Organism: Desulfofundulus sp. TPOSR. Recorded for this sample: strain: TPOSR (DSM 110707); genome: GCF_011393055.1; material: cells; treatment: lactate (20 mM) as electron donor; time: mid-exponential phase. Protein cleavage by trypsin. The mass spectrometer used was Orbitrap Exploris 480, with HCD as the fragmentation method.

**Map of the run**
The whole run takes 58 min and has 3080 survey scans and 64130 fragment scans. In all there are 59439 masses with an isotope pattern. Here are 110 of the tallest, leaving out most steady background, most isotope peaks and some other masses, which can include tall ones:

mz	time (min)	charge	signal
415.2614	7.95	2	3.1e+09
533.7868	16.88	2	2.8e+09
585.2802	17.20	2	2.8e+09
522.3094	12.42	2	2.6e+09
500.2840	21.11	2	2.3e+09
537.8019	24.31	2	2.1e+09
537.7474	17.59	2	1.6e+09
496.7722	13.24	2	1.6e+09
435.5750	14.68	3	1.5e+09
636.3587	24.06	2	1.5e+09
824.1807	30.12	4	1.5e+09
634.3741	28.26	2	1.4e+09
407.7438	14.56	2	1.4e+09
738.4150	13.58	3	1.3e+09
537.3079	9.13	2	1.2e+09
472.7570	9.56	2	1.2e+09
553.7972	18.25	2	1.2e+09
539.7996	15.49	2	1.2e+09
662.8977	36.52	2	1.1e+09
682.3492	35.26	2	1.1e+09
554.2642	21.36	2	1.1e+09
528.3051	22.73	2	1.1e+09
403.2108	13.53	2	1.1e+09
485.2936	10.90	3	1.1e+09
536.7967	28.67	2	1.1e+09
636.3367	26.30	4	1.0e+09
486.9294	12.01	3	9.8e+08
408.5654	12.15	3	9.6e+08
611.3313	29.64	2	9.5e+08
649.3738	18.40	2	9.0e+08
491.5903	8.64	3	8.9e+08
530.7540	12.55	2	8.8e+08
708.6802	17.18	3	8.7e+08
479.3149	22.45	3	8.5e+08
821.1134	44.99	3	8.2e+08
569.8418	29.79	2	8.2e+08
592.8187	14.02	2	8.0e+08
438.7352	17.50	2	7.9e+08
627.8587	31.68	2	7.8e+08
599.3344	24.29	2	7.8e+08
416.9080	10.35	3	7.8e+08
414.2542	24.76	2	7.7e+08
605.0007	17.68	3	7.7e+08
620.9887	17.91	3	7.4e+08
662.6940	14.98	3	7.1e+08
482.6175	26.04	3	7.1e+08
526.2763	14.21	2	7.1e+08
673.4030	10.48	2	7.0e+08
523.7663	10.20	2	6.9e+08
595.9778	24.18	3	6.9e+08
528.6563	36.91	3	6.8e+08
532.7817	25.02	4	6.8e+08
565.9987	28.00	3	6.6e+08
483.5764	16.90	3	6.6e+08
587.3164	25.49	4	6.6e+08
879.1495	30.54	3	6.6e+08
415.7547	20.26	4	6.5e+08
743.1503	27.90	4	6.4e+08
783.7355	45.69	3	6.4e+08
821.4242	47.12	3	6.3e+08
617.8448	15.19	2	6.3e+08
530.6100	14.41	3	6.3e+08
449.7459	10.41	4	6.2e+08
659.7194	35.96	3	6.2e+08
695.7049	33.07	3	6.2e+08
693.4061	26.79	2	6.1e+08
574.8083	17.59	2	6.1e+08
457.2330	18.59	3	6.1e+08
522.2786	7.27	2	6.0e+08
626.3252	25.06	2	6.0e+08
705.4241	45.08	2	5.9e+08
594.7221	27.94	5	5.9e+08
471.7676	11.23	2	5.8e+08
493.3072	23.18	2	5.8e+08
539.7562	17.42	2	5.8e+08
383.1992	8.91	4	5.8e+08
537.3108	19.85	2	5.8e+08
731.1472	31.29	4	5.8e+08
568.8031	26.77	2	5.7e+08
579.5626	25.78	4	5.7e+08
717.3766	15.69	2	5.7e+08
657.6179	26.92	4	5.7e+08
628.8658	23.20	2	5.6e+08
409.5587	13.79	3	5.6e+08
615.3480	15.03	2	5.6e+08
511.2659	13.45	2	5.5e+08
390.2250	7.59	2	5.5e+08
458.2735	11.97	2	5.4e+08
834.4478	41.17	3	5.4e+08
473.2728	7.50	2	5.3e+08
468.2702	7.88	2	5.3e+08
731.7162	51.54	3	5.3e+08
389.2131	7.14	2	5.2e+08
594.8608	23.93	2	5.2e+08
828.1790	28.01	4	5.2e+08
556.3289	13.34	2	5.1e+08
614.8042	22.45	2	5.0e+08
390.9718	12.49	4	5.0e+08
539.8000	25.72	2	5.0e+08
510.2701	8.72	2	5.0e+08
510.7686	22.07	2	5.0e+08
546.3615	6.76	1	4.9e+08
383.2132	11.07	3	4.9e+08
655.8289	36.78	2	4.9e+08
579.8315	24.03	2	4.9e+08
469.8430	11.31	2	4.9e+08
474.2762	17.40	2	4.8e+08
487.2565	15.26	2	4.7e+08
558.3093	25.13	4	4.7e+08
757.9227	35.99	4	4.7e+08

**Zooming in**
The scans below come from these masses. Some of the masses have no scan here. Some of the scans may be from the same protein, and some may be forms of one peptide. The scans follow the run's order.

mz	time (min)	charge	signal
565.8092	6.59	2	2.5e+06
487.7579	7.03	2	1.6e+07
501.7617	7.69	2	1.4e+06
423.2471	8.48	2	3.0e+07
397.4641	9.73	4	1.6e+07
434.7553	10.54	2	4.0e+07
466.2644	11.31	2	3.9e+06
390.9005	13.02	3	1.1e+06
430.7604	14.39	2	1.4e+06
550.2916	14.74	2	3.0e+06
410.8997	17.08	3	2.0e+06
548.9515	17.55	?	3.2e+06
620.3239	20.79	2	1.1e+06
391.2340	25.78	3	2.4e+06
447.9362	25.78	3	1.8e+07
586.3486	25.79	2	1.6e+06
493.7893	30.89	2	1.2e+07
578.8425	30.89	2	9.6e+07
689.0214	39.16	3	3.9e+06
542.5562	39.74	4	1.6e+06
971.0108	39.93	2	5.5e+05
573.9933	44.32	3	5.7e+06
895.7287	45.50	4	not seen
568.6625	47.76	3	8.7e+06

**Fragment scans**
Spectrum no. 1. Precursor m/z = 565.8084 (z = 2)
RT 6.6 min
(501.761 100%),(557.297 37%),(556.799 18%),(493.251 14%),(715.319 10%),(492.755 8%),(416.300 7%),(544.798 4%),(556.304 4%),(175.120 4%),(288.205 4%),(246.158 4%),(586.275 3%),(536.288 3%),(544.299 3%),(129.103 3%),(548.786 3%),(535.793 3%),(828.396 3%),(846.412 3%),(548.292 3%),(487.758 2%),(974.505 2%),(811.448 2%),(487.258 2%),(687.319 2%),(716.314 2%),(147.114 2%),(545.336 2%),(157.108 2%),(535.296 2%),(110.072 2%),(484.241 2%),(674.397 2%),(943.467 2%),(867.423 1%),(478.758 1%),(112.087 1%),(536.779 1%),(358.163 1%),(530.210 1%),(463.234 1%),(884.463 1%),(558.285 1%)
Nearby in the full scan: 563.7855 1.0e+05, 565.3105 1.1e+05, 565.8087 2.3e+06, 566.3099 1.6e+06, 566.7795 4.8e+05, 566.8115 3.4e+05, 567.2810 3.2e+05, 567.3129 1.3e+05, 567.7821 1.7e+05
Best match: RYHEELRK [firm]
Source protein: Succinate dehydrogenase / fumarate reductase flavoprotein subunit (SAMN02745219_03089, A0A1M6L904, Desulfofundulus thermosubterraneus)
Labelled peaks: {"immonium H": 110.072, "immonium R-NH3": 112.087, "y1-H2O": 129.103, "y1": 147.114, "b5++": 358.163, "y3": 416.300, "y7-H2O++": 478.758, "b7-NH3++": 484.241, "y7++": 487.758, "b7++": 492.755, "y4": 545.336, "prec-H2O++": 556.799, "prec-NH3++": 557.297, "b4": 586.275, "a5": 687.319, "b5": 715.319, "y6": 811.448, "b6": 828.396, "y7": 974.505}

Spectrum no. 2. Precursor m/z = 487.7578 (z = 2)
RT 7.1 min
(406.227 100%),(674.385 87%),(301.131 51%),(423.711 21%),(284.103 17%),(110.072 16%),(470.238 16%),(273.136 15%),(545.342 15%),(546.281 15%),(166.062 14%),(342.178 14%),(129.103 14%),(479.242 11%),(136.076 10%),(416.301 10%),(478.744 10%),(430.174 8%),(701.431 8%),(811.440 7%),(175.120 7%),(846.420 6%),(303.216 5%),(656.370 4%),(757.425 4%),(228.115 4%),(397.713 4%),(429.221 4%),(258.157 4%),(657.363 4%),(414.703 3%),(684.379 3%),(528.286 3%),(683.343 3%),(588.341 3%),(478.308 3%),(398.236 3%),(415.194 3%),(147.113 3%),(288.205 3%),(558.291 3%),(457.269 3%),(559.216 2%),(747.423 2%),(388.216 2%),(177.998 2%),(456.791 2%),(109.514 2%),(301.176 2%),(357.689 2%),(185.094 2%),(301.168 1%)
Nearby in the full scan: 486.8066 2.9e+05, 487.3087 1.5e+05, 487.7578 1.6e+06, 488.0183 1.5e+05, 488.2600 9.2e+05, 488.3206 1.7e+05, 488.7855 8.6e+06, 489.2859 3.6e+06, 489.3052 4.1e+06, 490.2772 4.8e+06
Compared with scan 1, the neutral mass is about 156.10 Da lighter. Shared peaks include that scan's y1, y3, y4 and y6. Shifted by that mass, divided by the ion's charge: scan 1's b4 to 430.174 (b3 here), b5 to 559.216 (b4 here), b7++ to 414.703 (b6++ here).
Best match: YHEELRK [firm]
Source protein: Succinate dehydrogenase / fumarate reductase flavoprotein subunit (SAMN02745219_03089, A0A1M6L904, Desulfofundulus thermosubterraneus)
Labelled peaks: {"immonium H": 110.072, "y1-H2O": 129.103, "immonium Y": 136.076, "y1": 147.113, "a2": 273.136, "b2": 301.131, "y2": 303.216, "y6-NH3++": 397.713, "y6++": 406.227, "b6++": 414.703, "y3": 416.301, "b3": 430.174, "prec-NH3++": 479.242, "y4": 545.342, "b4": 559.216, "y5-H2O": 656.370, "y5-NH3": 657.363, "y5": 674.385, "y6": 811.440}

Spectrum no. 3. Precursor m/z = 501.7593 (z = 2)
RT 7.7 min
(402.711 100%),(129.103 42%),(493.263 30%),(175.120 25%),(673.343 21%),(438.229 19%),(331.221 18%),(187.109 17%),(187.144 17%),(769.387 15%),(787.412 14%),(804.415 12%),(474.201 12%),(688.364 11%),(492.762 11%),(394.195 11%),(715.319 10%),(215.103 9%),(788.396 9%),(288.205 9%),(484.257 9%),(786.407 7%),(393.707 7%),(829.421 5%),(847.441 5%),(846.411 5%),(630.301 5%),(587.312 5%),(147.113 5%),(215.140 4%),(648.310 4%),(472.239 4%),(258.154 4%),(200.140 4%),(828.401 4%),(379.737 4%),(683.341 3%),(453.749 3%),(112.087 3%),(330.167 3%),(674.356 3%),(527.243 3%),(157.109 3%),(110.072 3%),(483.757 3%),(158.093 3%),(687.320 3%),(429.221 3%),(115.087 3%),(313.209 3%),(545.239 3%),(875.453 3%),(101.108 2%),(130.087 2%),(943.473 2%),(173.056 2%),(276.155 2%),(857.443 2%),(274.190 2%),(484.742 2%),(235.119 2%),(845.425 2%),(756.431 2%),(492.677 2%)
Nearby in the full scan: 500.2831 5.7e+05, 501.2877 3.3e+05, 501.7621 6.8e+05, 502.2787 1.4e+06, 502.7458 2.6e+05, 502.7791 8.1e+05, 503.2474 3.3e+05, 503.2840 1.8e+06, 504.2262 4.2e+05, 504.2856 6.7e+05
Relative to scan 1, the neutral mass is about 128.10 Da lighter. Recurring here: that scan's b5 and b6. Shifted by that mass: scan 1's y3 to 288.205 (y2 here), y6 to 683.341 (y5 here), y7 to 846.411 (y6 here).
Best match: RYHEELR [good]
Source protein: Succinate dehydrogenase / fumarate reductase flavoprotein subunit (SAMN02745219_03089, A0A1M6L904, Desulfofundulus thermosubterraneus)
Labelled peaks: {"immonium H": 110.072, "immonium R-NH3": 112.087, "y1-H2O": 157.109, "y1-NH3": 158.093, "y1": 175.120, "y2": 288.205, "y5": 683.341, "a5": 687.320, "b5": 715.319, "b6": 828.401, "y6": 846.411}

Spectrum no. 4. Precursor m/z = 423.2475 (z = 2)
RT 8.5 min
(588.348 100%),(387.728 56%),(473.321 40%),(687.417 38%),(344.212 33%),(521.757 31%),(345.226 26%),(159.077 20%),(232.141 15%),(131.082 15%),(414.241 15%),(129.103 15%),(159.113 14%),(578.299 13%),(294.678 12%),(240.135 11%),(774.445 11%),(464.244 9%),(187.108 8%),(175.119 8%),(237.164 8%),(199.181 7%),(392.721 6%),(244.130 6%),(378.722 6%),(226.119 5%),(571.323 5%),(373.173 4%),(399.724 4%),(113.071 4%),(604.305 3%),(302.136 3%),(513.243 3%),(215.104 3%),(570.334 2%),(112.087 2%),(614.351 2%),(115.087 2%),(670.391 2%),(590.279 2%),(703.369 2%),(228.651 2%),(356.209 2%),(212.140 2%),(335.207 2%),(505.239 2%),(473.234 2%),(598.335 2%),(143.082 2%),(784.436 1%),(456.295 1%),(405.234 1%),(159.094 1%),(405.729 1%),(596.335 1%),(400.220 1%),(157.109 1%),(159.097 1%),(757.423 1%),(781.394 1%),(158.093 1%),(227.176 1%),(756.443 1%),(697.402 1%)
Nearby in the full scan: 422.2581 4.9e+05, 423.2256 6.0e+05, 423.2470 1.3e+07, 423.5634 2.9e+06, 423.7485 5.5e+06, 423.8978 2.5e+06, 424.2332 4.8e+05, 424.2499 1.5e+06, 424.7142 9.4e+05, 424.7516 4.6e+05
Best match: SVADLKGR [tentative]
Source protein: NitT/TauT family transport system substrate-binding protein (SAMN02745219_03121, A0A1M6LE57, Desulfofundulus thermosubterraneus), if the peptide is right
Labelled peaks: {"immonium R-NH3": 112.087, "y1-H2O": 157.109, "y1-NH3": 158.093, "a2": 159.113, "y1": 175.119, "b2": 187.108, "y4-NH3++": 228.651, "y2": 232.141, "y4++": 237.164, "b3-H2O": 240.135, "y5++": 294.678, "b4": 373.173, "prec-H2O++": 414.241, "y4-NH3": 456.295, "y4": 473.321, "y5-H2O": 570.334, "y5-NH3": 571.323, "y5": 588.348, "b6": 614.351}

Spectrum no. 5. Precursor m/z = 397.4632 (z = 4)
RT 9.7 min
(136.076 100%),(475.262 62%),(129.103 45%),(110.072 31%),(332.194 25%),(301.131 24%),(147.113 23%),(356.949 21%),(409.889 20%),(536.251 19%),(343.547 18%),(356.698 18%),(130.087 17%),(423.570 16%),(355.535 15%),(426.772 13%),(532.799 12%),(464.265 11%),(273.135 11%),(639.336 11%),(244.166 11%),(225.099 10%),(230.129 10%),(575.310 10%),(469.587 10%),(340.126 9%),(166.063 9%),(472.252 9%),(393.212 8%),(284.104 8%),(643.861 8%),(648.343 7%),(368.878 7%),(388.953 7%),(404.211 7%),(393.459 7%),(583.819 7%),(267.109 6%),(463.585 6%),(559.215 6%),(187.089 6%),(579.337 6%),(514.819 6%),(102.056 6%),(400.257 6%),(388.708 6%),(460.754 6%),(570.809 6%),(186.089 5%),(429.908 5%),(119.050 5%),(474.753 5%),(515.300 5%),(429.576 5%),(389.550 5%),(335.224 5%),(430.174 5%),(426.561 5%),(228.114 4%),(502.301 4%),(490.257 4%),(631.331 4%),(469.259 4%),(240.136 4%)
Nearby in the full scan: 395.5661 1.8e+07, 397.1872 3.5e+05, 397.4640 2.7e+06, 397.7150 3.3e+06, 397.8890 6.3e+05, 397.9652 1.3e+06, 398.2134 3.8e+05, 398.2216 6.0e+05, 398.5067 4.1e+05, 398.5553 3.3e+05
Against scan 2, the neutral mass is about 612.32 Da heavier. Recurring here: scan 2's b2, b3, b4 and y1.
Best match: YHEELRKEGLGQK [firm]
Source protein: Succinate dehydrogenase / fumarate reductase flavoprotein subunit (SAMN02745219_03089, A0A1M6L904, Desulfofundulus thermosubterraneus)
Labelled peaks: {"immonium E": 102.056, "immonium H": 110.072, "y1-H2O": 129.103, "y1-NH3": 130.087, "immonium Y": 136.076, "y1": 147.113, "internal GQ": 186.089, "internal HE": 267.109, "a2": 273.135, "b2": 301.131, "y3": 332.194, "y9+++": 343.547, "y12++++": 356.698, "y12++++ M+1": 356.949, "prec-NH3++++": 393.212, "prec-NH3++++ M+1": 393.459, "y11+++": 429.576, "y11+++ M+1": 429.908, "b3": 430.174, "y12+++": 475.262, "y5": 502.301, "y9++": 514.819, "b4": 559.215, "y10++": 579.337, "y11++": 643.861}

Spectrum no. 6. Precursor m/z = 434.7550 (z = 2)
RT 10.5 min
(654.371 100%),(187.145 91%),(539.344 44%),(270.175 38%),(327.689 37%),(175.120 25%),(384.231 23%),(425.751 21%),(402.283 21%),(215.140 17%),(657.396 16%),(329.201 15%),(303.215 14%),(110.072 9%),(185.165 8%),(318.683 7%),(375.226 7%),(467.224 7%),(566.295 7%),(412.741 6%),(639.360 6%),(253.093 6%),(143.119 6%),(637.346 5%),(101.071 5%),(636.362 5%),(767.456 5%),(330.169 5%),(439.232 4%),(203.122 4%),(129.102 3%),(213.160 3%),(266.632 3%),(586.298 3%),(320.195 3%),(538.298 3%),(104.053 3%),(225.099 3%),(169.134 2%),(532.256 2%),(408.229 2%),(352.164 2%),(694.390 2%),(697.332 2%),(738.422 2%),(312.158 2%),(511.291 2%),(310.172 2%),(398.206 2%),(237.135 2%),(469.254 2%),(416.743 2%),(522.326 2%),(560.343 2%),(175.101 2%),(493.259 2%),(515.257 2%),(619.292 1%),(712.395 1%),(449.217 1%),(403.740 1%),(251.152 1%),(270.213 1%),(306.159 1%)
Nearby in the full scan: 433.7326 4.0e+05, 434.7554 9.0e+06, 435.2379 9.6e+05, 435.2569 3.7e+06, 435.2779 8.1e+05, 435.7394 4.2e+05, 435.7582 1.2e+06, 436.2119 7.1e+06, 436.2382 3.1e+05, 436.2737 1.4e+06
Best match: TLDHVKR [firm]
Source protein: Succinate dehydrogenase / fumarate reductase flavoprotein subunit (SAMN02745219_03089, A0A1M6L904, Desulfofundulus thermosubterraneus)
Labelled peaks: {"immonium H": 110.072, "y1": 175.120, "a2": 187.145, "b2": 215.140, "internal DH-CO": 225.099, "internal HV": 237.135, "internal DH": 253.093, "y4++": 270.175, "y2": 303.215, "b3-H2O": 312.158, "y5-H2O++": 318.683, "y5++": 327.689, "b3": 330.169, "internal DHV": 352.164, "y6-H2O++": 375.226, "y6++": 384.231, "y3": 402.283, "prec-H2O++": 425.751, "a4": 439.232, "b4-H2O": 449.217, "b4": 467.224, "a5": 538.298, "y4": 539.344, "b5": 566.295, "y5-H2O": 636.362, "y5-NH3": 637.346, "y5": 654.371, "b6": 694.390, "y6": 767.456}

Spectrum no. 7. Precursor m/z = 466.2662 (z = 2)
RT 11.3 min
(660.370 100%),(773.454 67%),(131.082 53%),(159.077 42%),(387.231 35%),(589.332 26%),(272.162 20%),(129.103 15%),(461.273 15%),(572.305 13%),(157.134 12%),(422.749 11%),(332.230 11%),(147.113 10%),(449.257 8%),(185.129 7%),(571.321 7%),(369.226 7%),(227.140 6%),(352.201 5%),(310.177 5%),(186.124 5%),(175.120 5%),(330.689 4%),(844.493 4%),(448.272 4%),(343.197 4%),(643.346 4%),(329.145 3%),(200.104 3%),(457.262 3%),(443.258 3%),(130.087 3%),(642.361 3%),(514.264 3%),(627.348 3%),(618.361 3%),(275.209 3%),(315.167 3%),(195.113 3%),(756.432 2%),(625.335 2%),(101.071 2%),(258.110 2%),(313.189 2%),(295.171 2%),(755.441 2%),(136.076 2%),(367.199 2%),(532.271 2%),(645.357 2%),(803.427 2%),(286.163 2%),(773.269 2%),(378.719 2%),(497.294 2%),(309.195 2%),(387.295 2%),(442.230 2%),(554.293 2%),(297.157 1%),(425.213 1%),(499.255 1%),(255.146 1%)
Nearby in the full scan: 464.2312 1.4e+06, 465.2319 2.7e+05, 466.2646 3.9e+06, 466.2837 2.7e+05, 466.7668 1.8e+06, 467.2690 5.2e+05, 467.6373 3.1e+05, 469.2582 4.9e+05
Best match: SALAQEGKK [firm]
Source protein: Tryptophan synthase alpha chain (trpA, A0A1M6HGU6, Desulfofundulus thermosubterraneus)
Labelled peaks: {"immonium Q": 101.071, "y1-H2O": 129.103, "y1-NH3": 130.087, "a2": 131.082, "y1": 147.113, "internal AL-CO": 157.134, "b2": 159.077, "internal AL": 185.129, "internal GK": 186.124, "internal AQ": 200.104, "internal QE": 258.110, "b3": 272.162, "y2": 275.209, "y5-H2O++": 286.163, "y5++": 295.171, "internal EGK-H2O": 297.157, "internal LAQ": 313.189, "internal EGK": 315.167, "internal AQE": 329.145, "y6++": 330.689, "y3": 332.230, "b4": 343.197, "y7-NH3++": 378.719, "y7++": 387.231, "y8++": 422.749, "internal LAQE": 442.230, "y4-H2O": 443.258, "prec-H2O++": 457.262, "y4": 461.273, "y5-H2O": 571.321, "y5-NH3": 572.305, "y5": 589.332, "y6-H2O": 642.361, "y6-NH3": 643.346, "y6": 660.370, "y7-H2O": 755.441, "y7-NH3": 756.432, "y7": 773.454, "y8": 844.493}

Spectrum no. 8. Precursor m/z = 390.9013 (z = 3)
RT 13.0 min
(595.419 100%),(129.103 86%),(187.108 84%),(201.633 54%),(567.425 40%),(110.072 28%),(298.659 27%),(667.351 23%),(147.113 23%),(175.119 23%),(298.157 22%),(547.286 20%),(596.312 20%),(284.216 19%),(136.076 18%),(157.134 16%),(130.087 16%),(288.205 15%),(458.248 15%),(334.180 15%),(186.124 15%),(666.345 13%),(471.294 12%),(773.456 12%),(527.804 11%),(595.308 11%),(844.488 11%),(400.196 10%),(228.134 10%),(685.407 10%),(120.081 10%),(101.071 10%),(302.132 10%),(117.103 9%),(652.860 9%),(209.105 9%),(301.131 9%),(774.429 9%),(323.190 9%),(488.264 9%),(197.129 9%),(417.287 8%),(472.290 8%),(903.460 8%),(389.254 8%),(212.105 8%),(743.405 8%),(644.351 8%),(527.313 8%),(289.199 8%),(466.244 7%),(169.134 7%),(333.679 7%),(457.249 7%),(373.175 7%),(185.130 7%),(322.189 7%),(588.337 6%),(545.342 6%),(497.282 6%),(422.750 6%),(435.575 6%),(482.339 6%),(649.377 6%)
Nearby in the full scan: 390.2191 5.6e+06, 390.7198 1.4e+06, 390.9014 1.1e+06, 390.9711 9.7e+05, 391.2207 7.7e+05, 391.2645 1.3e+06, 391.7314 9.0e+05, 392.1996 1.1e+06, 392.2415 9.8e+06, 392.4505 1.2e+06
Best match: VQVADLQAAKK [good]
Source protein: Anti-sigma-W factor RsiW (SAMN02745219_02079, A0A1M6HQJ3, Desulfofundulus thermosubterraneus)
Labelled peaks: {"immonium Q": 101.071, "y1-H2O": 129.103, "y1-NH3": 130.087, "y1": 147.113, "b2": 228.134, "y4": 417.287, "y8++": 422.750, "y9++": 472.290, "y10-H2O++": 527.313, "y10-NH3++": 527.804, "y5": 545.342, "y7": 773.456, "y8": 844.488}

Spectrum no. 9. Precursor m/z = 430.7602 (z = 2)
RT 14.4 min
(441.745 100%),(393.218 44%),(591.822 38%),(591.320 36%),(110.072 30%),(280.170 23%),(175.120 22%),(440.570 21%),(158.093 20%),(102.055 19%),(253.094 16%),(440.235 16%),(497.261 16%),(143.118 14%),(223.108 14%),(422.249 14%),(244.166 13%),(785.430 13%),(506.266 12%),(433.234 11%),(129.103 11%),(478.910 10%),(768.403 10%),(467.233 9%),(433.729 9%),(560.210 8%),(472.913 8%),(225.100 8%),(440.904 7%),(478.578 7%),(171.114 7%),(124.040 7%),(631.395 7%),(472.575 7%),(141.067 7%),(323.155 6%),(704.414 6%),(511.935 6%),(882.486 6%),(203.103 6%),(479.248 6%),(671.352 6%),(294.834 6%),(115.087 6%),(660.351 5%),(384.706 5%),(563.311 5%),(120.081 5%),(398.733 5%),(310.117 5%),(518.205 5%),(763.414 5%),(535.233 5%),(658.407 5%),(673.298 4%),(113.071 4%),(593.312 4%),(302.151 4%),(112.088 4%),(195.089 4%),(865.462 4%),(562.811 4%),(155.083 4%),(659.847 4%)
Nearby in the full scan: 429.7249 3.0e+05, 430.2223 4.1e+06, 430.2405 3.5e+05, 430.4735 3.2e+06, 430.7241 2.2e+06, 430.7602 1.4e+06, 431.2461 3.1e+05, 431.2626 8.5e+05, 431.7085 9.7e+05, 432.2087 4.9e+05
Best match: RLFPTAR [tentative]
Source protein: Replication restart protein PriA (priA, A0A1M6BQB5, Desulfofundulus thermosubterraneus), if the peptide is right
Labelled peaks: {"immonium R-NH3": 112.088, "immonium F": 120.081, "y1-NH3": 158.093, "y1": 175.120, "prec-NH3++": 422.249, "y5": 591.320, "y6": 704.414}

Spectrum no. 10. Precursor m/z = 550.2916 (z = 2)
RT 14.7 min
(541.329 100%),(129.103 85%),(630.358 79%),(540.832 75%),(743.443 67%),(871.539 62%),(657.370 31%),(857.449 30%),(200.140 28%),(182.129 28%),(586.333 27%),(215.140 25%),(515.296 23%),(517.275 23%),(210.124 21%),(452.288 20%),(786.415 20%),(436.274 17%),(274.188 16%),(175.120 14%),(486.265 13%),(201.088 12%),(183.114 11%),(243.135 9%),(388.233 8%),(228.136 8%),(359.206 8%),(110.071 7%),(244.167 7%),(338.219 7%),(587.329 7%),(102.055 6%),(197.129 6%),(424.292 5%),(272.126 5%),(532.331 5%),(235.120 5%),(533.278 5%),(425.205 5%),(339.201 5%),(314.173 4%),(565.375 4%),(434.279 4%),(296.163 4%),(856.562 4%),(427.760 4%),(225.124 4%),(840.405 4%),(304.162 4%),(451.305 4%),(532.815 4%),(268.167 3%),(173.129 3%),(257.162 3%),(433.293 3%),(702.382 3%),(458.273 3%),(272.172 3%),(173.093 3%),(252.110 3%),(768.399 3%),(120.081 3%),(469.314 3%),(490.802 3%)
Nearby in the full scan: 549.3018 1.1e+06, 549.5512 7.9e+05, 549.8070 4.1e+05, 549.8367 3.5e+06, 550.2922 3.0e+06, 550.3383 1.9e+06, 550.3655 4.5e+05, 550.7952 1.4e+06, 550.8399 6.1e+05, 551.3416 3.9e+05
Best match: ELAEAAGVSPR [firm]
Source protein: Replication restart protein PriA (priA, A0A1M6BQB5, Desulfofundulus thermosubterraneus)
Labelled peaks: {"a1": 102.055, "y1": 175.120, "a2": 215.140, "b2-H2O": 225.124, "b2": 243.135, "internal AEA": 272.126, "y2": 272.172, "b3-H2O": 296.163, "b3": 314.173, "y3": 359.206, "b4-H2O": 425.205, "y4": 458.273, "y5": 515.296, "y6": 586.333, "y7": 657.370, "y8-H2O": 768.399, "y8": 786.415, "y9": 857.449}
Looks chimeric with: QVKIIENVR, charge 2, m/z 549.84; its peaks: b2 228.136, y2 274.188, y3 388.233, b4 469.314, y4 517.275, y5 630.358, y6 743.443, y7 871.539

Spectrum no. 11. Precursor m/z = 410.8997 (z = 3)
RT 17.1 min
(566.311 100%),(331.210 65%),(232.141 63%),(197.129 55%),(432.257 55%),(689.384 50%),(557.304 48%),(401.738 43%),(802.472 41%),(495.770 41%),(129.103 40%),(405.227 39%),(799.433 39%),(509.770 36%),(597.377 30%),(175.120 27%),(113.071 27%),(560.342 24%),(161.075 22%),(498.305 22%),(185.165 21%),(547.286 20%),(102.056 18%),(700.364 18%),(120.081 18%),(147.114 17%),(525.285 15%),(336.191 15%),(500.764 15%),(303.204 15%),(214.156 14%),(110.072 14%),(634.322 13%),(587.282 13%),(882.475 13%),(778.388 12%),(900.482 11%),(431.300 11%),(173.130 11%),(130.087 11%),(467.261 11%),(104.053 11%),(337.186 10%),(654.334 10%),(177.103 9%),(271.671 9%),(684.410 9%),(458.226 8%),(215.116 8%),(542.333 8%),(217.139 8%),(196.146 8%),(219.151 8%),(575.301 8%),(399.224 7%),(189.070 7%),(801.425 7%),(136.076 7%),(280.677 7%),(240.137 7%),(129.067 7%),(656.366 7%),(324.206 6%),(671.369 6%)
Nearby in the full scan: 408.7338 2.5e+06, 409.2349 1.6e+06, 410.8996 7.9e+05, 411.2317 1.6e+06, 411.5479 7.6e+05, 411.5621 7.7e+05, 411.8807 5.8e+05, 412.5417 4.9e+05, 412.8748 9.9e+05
Best match: VLRLDSDTVGR [firm]
Source protein: Replication restart protein PriA (priA, A0A1M6BQB5, Desulfofundulus thermosubterraneus)
Labelled peaks: {"y1": 175.120, "a2": 185.165, "y2-NH3": 215.116, "y2": 232.141, "y3": 331.210, "prec-NH3+++": 405.227, "y4": 432.257, "internal LRLD": 498.305, "y9-H2O++": 500.764, "y9++": 509.770, "y5": 547.286, "y10-H2O++": 557.304, "y10++": 566.311, "b5": 597.377, "y6": 634.322, "b6": 684.410, "b7": 799.433, "b8-H2O": 882.475, "b8": 900.482}
Looks chimeric with: QLGMLEEKGVK, charge 3, m/z 411.23; its peaks: y1 147.114, y3 303.204, y4 431.300, y5 560.342, y6 689.384, y7 802.472

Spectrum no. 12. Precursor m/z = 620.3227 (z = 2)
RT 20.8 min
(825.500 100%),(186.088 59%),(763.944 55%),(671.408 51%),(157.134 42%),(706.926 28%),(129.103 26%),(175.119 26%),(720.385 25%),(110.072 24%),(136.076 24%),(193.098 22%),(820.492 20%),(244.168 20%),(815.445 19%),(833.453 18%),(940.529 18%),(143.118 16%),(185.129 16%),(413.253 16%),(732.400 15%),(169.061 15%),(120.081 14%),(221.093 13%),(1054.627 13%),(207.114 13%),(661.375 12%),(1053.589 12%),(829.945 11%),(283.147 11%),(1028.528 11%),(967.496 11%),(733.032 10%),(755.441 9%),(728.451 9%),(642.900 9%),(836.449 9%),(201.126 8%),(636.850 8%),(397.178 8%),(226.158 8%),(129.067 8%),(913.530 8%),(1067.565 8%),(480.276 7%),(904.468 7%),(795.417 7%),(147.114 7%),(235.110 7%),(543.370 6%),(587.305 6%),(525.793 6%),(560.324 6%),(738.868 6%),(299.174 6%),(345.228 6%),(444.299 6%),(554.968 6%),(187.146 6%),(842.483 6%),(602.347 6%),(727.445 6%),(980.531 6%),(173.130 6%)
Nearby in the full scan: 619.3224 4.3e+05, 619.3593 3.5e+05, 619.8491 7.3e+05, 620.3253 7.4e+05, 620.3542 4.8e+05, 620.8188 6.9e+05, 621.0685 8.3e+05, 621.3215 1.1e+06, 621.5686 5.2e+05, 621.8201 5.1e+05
Best match: ATSFTATASGLGR [good]
Source protein: Anti-sigma-W factor RsiW (SAMN02745219_02079, A0A1M6HQJ3, Desulfofundulus thermosubterraneus)
Labelled peaks: {"immonium F": 120.081, "y1": 175.119, "y3": 345.228, "y6": 560.324, "y7": 661.375, "y8": 732.400, "y9-H2O": 815.445, "y9": 833.453, "y10": 980.531, "y11": 1067.565}

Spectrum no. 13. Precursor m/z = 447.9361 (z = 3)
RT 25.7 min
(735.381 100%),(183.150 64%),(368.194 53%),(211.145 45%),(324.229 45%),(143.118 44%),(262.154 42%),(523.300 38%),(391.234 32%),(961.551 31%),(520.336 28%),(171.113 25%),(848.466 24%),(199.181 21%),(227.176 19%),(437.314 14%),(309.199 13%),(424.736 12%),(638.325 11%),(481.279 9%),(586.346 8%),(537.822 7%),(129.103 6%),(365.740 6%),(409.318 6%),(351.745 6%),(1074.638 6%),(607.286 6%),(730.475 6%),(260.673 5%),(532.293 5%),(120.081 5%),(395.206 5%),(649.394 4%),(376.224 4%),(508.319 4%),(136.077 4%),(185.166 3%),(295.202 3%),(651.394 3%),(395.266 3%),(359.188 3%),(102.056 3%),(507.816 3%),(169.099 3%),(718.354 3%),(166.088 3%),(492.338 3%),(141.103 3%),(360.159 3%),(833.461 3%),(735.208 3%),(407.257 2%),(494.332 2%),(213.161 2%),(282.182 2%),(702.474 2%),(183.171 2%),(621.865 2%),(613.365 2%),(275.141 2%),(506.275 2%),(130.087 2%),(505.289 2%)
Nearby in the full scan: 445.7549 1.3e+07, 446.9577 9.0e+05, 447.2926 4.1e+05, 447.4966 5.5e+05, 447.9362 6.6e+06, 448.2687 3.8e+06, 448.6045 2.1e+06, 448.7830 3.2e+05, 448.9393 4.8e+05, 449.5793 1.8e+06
Best match: VAPILLPDYRGK [firm]
Source protein: Succinate dehydrogenase / fumarate reductase flavoprotein subunit (SAMN02745219_03089, A0A1M6L904, Desulfofundulus thermosubterraneus)
Labelled peaks: {"y1-H2O": 129.103, "y1-NH3": 130.087, "immonium Y": 136.077, "internal AP-CO": 141.103, "a2": 143.118, "internal AP": 169.099, "b2": 171.113, "internal PI-CO": 183.150, "internal IL-CO": 199.181, "internal PI": 211.145, "internal IL": 227.176, "y4++": 262.154, "internal API": 282.182, "internal PIL": 324.229, "y6-H2O++": 359.188, "y6++": 368.194, "y10+++": 391.234, "internal APIL": 395.266, "y7++": 424.736, "internal PILL": 437.314, "y8++": 481.279, "b5": 494.332, "y4-H2O": 505.289, "y4-NH3": 506.275, "y4": 523.300, "y9++": 537.822, "y10++": 586.346, "y11++": 621.865, "y5": 638.325, "internal PILLPD": 649.394, "y6-NH3": 718.354, "y6": 735.381, "y7": 848.466, "y8": 961.551, "y9": 1074.638}

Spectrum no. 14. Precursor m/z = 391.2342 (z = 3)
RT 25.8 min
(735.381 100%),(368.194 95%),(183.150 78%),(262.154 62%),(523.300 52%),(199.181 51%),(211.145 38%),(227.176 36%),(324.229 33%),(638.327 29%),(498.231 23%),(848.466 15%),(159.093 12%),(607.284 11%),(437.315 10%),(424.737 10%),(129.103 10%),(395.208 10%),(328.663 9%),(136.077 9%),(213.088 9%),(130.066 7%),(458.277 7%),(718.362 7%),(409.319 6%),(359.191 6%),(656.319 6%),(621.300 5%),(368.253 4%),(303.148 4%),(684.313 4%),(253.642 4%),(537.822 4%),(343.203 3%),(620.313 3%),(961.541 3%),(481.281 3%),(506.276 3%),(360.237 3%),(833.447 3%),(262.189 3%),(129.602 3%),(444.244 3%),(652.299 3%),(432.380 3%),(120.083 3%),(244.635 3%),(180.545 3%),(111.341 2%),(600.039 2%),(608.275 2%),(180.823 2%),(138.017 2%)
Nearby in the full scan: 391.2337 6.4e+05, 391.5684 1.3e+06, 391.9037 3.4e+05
Against scan 13, the neutral mass is about 170.11 Da lighter. The two peak together, so the shorter may have broken off the longer in the ion source. The peaks in common include that scan's y5, y6, y6++, y7, y7++, y8, y8++ and y9++. Moved by the same mass: that scan's b5 to 324.229 (b3 here).
Best match: PILLPDYRGK [firm]
Source protein: Succinate dehydrogenase / fumarate reductase flavoprotein subunit (SAMN02745219_03089, A0A1M6L904, Desulfofundulus thermosubterraneus)
Labelled peaks: {"y1-H2O": 129.103, "immonium Y": 136.077, "a2": 183.150, "internal IL-CO": 199.181, "b2": 211.145, "internal PD": 213.088, "internal IL": 227.176, "y4-NH3++": 253.642, "y4++": 262.154, "b3": 324.229, "y6-H2O++": 359.191, "y3": 360.237, "y6++": 368.194, "a4": 409.319, "y7++": 424.737, "b4": 437.315, "y8++": 481.281, "y4-NH3": 506.276, "y4": 523.300, "y9++": 537.822, "y5-H2O": 620.313, "y5-NH3": 621.300, "y5": 638.327, "y6-NH3": 718.362, "y6": 735.381, "y7": 848.466, "y8": 961.541}

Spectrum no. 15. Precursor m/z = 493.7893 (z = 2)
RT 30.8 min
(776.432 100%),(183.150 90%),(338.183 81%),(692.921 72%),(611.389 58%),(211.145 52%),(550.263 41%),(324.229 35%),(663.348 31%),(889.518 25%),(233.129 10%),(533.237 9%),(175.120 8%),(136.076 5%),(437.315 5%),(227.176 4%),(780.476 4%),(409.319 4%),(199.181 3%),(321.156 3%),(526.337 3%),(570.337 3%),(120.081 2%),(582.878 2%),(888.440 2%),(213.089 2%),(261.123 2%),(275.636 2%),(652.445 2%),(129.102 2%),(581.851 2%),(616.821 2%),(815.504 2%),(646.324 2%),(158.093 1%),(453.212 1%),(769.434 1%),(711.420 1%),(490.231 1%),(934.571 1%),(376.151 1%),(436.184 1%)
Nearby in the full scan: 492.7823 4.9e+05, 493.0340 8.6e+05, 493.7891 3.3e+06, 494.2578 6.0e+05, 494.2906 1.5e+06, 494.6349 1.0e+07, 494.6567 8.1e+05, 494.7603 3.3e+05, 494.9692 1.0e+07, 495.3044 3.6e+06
Compared with scan 14, this peptide measures about 185.12 Da lighter. Shared peaks include that scan's b2, b3 and b4. Shifted by that mass, divided by the ion's charge: scan 14's y3 to 175.120 (y1 here), y4 to 338.183 (y2 here), y5 to 453.212 (y3 here), y6 to 550.263 (y4 here), y6++ to 275.636 (y4++ here).
Best match: PILLPDYR [firm]
Source protein: Succinate dehydrogenase / fumarate reductase flavoprotein subunit (SAMN02745219_03089, A0A1M6L904, Desulfofundulus thermosubterraneus)
Labelled peaks: {"immonium Y": 136.076, "y1-NH3": 158.093, "y1": 175.120, "a2": 183.150, "internal IL-CO": 199.181, "b2": 211.145, "internal PD": 213.089, "internal IL": 227.176, "y4++": 275.636, "y2-NH3": 321.156, "b3": 324.229, "y2": 338.183, "internal PDY": 376.151, "a4": 409.319, "y3-NH3": 436.184, "b4": 437.315, "y3": 453.212, "y4-NH3": 533.237, "y4": 550.263, "y5-NH3": 646.324, "y5": 663.348, "y6": 776.432, "y7": 889.518}

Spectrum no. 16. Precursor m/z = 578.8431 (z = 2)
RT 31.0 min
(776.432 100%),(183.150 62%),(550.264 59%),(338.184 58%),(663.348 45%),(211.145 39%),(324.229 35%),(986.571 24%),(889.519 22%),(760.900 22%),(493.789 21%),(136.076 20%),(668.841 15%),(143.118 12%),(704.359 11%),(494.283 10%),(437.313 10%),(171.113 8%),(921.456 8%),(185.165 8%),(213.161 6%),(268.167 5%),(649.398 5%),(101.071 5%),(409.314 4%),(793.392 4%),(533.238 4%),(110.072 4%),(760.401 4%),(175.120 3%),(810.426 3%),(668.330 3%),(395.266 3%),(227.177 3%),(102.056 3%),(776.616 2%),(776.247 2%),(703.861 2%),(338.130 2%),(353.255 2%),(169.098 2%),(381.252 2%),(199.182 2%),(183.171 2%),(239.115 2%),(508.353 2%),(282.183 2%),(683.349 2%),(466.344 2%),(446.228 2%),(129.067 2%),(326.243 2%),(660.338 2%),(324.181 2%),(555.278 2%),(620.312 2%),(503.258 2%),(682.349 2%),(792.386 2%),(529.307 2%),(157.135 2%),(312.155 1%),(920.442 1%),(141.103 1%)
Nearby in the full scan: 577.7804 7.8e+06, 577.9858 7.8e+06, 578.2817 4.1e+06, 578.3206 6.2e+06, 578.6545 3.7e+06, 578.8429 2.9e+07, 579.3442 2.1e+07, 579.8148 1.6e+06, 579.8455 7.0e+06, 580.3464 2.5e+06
Relative to scan 15, the neutral mass is about 170.11 Da heavier. The two peak together, so the shorter may have broken off the longer in the ion source. Recurring here: scan 15's y1, y2, y4, y5, y6 and y7. Moved by the same mass: that scan's b2 to 381.252 (b4 here).
Best match: VAPILLPDYR [firm]
Source protein: Succinate dehydrogenase / fumarate reductase flavoprotein subunit (SAMN02745219_03089, A0A1M6L904, Desulfofundulus thermosubterraneus)
Labelled peaks: {"immonium Y": 136.076, "internal AP-CO": 141.103, "a2": 143.118, "internal AP": 169.098, "b2": 171.113, "y1": 175.120, "internal PI-CO": 183.150, "internal IL-CO": 199.182, "internal PI": 211.145, "internal IL": 227.177, "b3": 268.167, "internal API": 282.183, "internal PIL": 324.229, "y2": 338.184, "a4": 353.255, "b4": 381.252, "internal APIL": 395.266, "internal PILL": 437.313, "y8++": 493.789, "y9++": 529.307, "y4-NH3": 533.238, "y4": 550.264, "internal PILLPD": 649.398, "y5": 663.348, "y6": 776.432, "y7": 889.519, "y8": 986.571}

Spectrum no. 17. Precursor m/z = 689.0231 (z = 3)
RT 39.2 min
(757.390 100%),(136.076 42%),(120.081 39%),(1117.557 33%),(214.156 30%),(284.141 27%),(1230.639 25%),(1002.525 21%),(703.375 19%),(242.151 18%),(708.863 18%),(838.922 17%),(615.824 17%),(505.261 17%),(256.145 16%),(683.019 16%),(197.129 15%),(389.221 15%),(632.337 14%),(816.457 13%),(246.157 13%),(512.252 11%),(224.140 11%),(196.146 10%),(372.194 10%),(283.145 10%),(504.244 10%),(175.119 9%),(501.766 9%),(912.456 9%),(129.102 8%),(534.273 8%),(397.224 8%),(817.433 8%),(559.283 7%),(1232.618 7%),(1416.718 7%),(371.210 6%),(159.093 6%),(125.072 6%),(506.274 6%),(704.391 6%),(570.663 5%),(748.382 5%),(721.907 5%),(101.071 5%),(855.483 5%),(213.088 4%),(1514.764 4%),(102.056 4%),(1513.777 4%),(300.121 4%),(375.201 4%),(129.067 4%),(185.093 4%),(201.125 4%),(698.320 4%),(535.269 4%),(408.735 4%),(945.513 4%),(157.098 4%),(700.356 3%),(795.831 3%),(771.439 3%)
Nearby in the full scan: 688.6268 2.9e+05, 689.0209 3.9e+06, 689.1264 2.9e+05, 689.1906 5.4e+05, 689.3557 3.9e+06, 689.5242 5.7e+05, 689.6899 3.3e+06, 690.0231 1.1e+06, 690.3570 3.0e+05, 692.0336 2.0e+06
Best match: QLFYS(-h2o)WLDGELVKEEAR [speculative]; alternatively QLFYSWLD(-h2o)GELVKEEAR [speculative]; alternatively QLFYSWLDGE(-h2o)LVKEEAR [speculative]
These differ only in where the modification sits.
Source protein: Anti-sigma-W factor RsiW (SAMN02745219_02079, A0A1M6HQJ3, Desulfofundulus thermosubterraneus)
Labelled peaks, taking the likeliest candidate: {"a1": 101.071, "immonium E": 102.056, "immonium F": 120.081, "immonium Y": 136.076, "immonium W": 159.093, "y1": 175.119, "a2": 214.156, "b2-H2O": 224.140, "b2": 242.151, "y2": 246.157, "b3-H2O": 371.210, "b3-NH3": 372.194, "y3": 375.201, "b3": 389.221, "y4": 504.244, "b4-H2O": 534.273, "y5": 632.337, "prec-H2O+++": 683.019, "y13-H2O++": 748.382, "y13++": 757.390, "y14++": 838.922, "y15++": 912.456, "y13": 1513.777}

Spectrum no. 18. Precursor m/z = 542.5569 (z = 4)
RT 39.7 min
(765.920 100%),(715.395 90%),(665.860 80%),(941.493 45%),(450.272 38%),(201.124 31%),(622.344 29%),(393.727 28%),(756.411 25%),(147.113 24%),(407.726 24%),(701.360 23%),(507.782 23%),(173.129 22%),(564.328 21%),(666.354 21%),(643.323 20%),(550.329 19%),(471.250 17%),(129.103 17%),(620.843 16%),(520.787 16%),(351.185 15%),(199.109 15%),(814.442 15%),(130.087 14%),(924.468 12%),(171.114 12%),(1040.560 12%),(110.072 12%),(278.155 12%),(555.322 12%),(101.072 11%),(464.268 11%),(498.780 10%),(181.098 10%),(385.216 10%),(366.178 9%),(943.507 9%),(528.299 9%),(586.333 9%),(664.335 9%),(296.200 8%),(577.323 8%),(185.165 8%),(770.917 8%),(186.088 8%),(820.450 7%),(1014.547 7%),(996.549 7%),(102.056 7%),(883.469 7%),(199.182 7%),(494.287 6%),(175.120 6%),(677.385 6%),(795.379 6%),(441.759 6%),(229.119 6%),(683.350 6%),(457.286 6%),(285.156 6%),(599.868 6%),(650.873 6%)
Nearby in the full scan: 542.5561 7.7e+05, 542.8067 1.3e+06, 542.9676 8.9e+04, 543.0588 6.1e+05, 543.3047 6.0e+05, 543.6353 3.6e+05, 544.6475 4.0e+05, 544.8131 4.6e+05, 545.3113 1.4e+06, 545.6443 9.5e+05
Best match: ARTKEDLLSLVGQLDHIMK [firm]
Source protein: HepT-like domain-containing protein (SAMN02745219_00737, A0A1M6CRM8, Desulfofundulus thermosubterraneus)
Labelled peaks: {"immonium Q": 101.072, "immonium E": 102.056, "immonium H": 110.072, "y1-H2O": 129.103, "y1-NH3": 130.087, "y1": 147.113, "internal LS-CO": 173.129, "internal GQ": 186.088, "internal LS": 201.124, "internal DL": 229.119, "y2": 278.155, "b5-NH3++": 285.156, "b6++": 351.185, "internal LDH": 366.178, "y10+++": 385.216, "b7++": 407.726, "b4": 457.286, "b8++": 464.268, "y8++": 471.250, "b9-H2O++": 498.780, "b9++": 507.782, "y9++": 520.787, "y4": 528.299, "b10-H2O++": 555.322, "b10++": 564.328, "y10++": 577.323, "b5": 586.333, "y11++": 620.843, "y5": 643.323, "y12++": 677.385, "b6-H2O": 683.350, "b6": 701.360, "y6": 756.411, "b7": 814.442, "b15++": 820.450, "y8-NH3": 924.468, "y8": 941.493, "b9-H2O": 996.549, "y9": 1040.560}

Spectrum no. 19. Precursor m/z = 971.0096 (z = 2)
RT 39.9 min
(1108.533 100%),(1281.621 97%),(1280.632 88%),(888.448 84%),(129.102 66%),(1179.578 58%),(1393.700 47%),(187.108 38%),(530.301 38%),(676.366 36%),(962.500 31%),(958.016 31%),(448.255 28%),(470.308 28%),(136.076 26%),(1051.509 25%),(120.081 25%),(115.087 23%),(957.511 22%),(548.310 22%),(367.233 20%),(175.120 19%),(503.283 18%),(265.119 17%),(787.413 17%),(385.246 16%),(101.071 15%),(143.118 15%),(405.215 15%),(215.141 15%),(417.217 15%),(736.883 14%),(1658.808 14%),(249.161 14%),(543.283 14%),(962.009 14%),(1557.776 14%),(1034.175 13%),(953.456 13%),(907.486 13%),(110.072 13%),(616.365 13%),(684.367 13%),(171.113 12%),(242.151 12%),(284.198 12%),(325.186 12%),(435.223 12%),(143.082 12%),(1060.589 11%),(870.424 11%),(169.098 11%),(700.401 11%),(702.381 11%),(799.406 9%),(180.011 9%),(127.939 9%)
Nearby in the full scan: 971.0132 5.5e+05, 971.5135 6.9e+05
Best match: GLITYITAGYPDLDTTAR [firm]
Source protein: Tryptophan synthase alpha chain (trpA, A0A1M6HGU6, Desulfofundulus thermosubterraneus)
Labelled peaks: {"immonium Y": 136.076, "a2": 143.118, "b2": 171.113, "y1": 175.120, "internal IT": 215.141, "internal TY": 265.119, "b3": 284.198, "b4-H2O": 367.233, "b4": 385.246, "y4": 448.255, "b5-H2O": 530.301, "b5": 548.310, "y6": 676.366, "y8": 888.448, "prec-H2O++": 962.009, "prec-NH3++": 962.500, "y9": 1051.509, "y10": 1108.533, "y11": 1179.578, "y12": 1280.632, "y13": 1393.700}

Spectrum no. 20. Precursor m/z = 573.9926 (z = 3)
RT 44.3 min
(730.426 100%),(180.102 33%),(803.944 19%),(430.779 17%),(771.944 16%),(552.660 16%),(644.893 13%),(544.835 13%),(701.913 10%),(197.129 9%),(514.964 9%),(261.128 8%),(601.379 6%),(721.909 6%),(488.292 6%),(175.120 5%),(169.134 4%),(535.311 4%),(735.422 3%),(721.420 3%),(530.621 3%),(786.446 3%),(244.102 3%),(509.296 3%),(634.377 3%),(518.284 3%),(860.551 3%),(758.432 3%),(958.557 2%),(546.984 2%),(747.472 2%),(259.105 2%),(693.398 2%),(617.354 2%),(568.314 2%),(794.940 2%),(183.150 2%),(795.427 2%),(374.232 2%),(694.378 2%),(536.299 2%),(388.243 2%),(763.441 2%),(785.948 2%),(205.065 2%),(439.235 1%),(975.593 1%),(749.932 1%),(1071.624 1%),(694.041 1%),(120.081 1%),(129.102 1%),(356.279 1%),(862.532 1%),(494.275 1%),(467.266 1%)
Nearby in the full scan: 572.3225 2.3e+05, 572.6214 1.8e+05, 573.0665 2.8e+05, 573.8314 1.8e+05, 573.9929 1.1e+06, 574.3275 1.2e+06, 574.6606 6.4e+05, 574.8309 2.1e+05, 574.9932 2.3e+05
Best match: LM(ox)GNSLLDIIVFGRR [firm]
Source protein: Succinate dehydrogenase / fumarate reductase flavoprotein subunit (SAMN02745219_03089, A0A1M6L904, Desulfofundulus thermosubterraneus)
Labelled peaks: {"immonium F": 120.081, "y1": 175.120, "b2-CH4SO": 197.129, "internal M(ox)G": 205.065, "internal GNS": 259.105, "b2": 261.128, "y6++": 374.232, "y3": 388.243, "y7++": 430.779, "y8++": 488.292, "y4-NH3": 518.284, "y4": 535.311, "y14+++": 536.299, "y9++": 544.835, "prec-CH4SO+++": 552.660, "prec-NH3+++": 568.314, "y10++": 601.379, "y5-NH3": 617.354, "y5": 634.377, "y11++": 644.893, "y12-NH3++": 693.398, "y12++": 701.913, "y13-H2O++": 721.420, "y13-NH3++": 721.909, "y13++": 730.426, "y6": 747.472, "y14-CH4SO++": 771.944, "y14-H2O++": 794.940, "y14-NH3++": 795.427, "y14++": 803.944, "y7": 860.551, "y8-NH3": 958.557}

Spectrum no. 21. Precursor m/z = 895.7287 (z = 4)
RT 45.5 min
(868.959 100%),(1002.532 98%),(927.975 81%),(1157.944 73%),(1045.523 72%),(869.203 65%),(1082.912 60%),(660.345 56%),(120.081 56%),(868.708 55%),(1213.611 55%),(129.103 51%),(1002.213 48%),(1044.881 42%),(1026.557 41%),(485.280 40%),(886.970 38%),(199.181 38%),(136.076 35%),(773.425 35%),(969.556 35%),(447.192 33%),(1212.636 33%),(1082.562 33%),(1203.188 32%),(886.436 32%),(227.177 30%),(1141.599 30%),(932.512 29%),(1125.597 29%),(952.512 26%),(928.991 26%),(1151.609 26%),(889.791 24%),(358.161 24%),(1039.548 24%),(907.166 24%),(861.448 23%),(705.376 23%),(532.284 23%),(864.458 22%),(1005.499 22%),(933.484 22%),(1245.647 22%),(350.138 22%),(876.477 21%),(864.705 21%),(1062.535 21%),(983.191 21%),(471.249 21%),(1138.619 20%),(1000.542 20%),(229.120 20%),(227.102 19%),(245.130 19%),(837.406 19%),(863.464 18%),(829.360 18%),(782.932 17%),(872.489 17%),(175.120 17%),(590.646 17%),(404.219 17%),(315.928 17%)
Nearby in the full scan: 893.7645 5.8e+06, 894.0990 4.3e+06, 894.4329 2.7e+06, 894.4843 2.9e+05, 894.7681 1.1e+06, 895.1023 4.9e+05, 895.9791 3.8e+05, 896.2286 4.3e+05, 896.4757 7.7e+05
Best match: unknown

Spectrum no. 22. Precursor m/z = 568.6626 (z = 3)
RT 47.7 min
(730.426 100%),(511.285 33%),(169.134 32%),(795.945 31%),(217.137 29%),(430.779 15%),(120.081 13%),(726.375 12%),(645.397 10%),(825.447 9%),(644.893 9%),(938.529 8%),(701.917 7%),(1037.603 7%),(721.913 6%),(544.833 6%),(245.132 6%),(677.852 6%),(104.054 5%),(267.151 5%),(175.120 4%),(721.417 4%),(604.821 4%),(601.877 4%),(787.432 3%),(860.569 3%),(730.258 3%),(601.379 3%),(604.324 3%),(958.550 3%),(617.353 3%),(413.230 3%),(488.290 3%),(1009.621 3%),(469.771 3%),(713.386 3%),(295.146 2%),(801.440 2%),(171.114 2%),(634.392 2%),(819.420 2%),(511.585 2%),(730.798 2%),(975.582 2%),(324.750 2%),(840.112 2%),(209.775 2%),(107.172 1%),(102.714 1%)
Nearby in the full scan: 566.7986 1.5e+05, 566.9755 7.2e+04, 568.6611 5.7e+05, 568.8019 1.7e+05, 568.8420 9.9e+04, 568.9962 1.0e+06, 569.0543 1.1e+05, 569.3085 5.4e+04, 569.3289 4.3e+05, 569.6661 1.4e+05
Against scan 20, the neutral mass is about 15.99 Da lighter. Shared peaks include that scan's y1, y7++, y8++, y9++, y10++, y11++, y12++ and y13++. Moved by the same mass, divided by the ion's charge: scan 20's b2 to 245.132, y14++ to 795.945.
Best match: LMGNSLLDIIVFGRR [firm]
Source protein: Succinate dehydrogenase / fumarate reductase flavoprotein subunit (SAMN02745219_03089, A0A1M6L904, Desulfofundulus thermosubterraneus)
Labelled peaks: {"immonium M": 104.054, "immonium F": 120.081, "y1": 175.120, "a2": 217.137, "b2": 245.132, "y7++": 430.779, "y8++": 488.290, "y9++": 544.833, "y10++": 601.379, "y10++ M+1": 601.877, "y5-NH3": 617.353, "y11++": 644.893, "y11++ M+1": 645.397, "y12++": 701.917, "y13-H2O++": 721.417, "y13-NH3++": 721.913, "y13++": 730.426, "y14-NH3++": 787.432, "y14++": 795.945, "y8-NH3": 958.550, "y8": 975.582}

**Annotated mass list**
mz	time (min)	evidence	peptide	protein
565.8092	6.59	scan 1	RYHEELRK	Succinate dehydrogenase / fumarate reductase flavoprotein subunit (A0A1M6L904)
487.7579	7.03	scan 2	YHEELRK	Succinate dehydrogenase / fumarate reductase flavoprotein subunit (A0A1M6L904)
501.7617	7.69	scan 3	RYHEELR	Succinate dehydrogenase / fumarate reductase flavoprotein subunit (A0A1M6L904)
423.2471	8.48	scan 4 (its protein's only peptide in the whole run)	SVADLKGR (uncertain)	NitT/TauT family transport system substrate-binding protein (A0A1M6LE57), if the peptide is right (rests on one peptide)
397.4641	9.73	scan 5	YHEELRKEGLGQK	Succinate dehydrogenase / fumarate reductase flavoprotein subunit (A0A1M6L904)
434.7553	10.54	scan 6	TLDHVKR	Succinate dehydrogenase / fumarate reductase flavoprotein subunit (A0A1M6L904)
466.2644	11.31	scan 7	SALAQEGKK	trpA
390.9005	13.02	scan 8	VQVADLQAAKK	Anti-sigma-W factor RsiW (A0A1M6HQJ3)
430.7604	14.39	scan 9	RLFPTAR (uncertain)	priA, if the peptide is right
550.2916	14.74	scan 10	ELAEAAGVSPR	priA
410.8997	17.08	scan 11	VLRLDSDTVGR	priA
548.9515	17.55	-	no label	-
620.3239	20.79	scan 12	ATSFTATASGLGR	Anti-sigma-W factor RsiW (A0A1M6HQJ3)
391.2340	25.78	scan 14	PILLPDYRGK	Succinate dehydrogenase / fumarate reductase flavoprotein subunit (A0A1M6L904)
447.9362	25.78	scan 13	VAPILLPDYRGK	Succinate dehydrogenase / fumarate reductase flavoprotein subunit (A0A1M6L904)
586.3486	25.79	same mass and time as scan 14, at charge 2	PILLPDYRGK	Succinate dehydrogenase / fumarate reductase flavoprotein subunit (A0A1M6L904)
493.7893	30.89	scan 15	PILLPDYR	Succinate dehydrogenase / fumarate reductase flavoprotein subunit (A0A1M6L904)
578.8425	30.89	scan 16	VAPILLPDYR	Succinate dehydrogenase / fumarate reductase flavoprotein subunit (A0A1M6L904)
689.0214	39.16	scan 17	QLFYS(-h2o)WLDGELVKEEAR (site uncertain)	Anti-sigma-W factor RsiW (A0A1M6HQJ3)
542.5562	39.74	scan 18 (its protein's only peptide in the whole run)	ARTKEDLLSLVGQLDHIMK	HepT-like domain-containing protein (A0A1M6CRM8) (rests on one peptide)
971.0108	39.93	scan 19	GLITYITAGYPDLDTTAR	trpA
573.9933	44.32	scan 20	LM(ox)GNSLLDIIVFGRR	Succinate dehydrogenase / fumarate reductase flavoprotein subunit (A0A1M6L904)
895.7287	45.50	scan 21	no label	-
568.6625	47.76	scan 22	LMGNSLLDIIVFGRR	Succinate dehydrogenase / fumarate reductase flavoprotein subunit (A0A1M6L904)

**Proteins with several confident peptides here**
- Scans 1, 2, 3, 5, 6, 13, 14, 15, 16, 20 and 22: 10 peptides of Succinate dehydrogenase / fumarate reductase flavoprotein subunit (SAMN02745219_03089, A0A1M6L904, Desulfofundulus thermosubterraneus). These scans cover residues 467-481 and 499-530 of its 533 residues.
- Scans 7 and 19: 2 peptides of Tryptophan synthase alpha chain (trpA, A0A1M6HGU6, Desulfofundulus thermosubterraneus). These scans cover residues 11-37 of its 269 residues.
- Scans 8, 12 and 17: 3 peptides of Anti-sigma-W factor RsiW (SAMN02745219_02079, A0A1M6HQJ3, Desulfofundulus thermosubterraneus). These scans cover residues 8-24, 319-329 and 365-377 of its 447 residues.
- Scans 10 and 11: 2 peptides of Replication restart protein PriA (priA, A0A1M6BQB5, Desulfofundulus thermosubterraneus). These scans cover residues 150-160 and 510-520 of its 733 residues. Scan 9 may belong here too.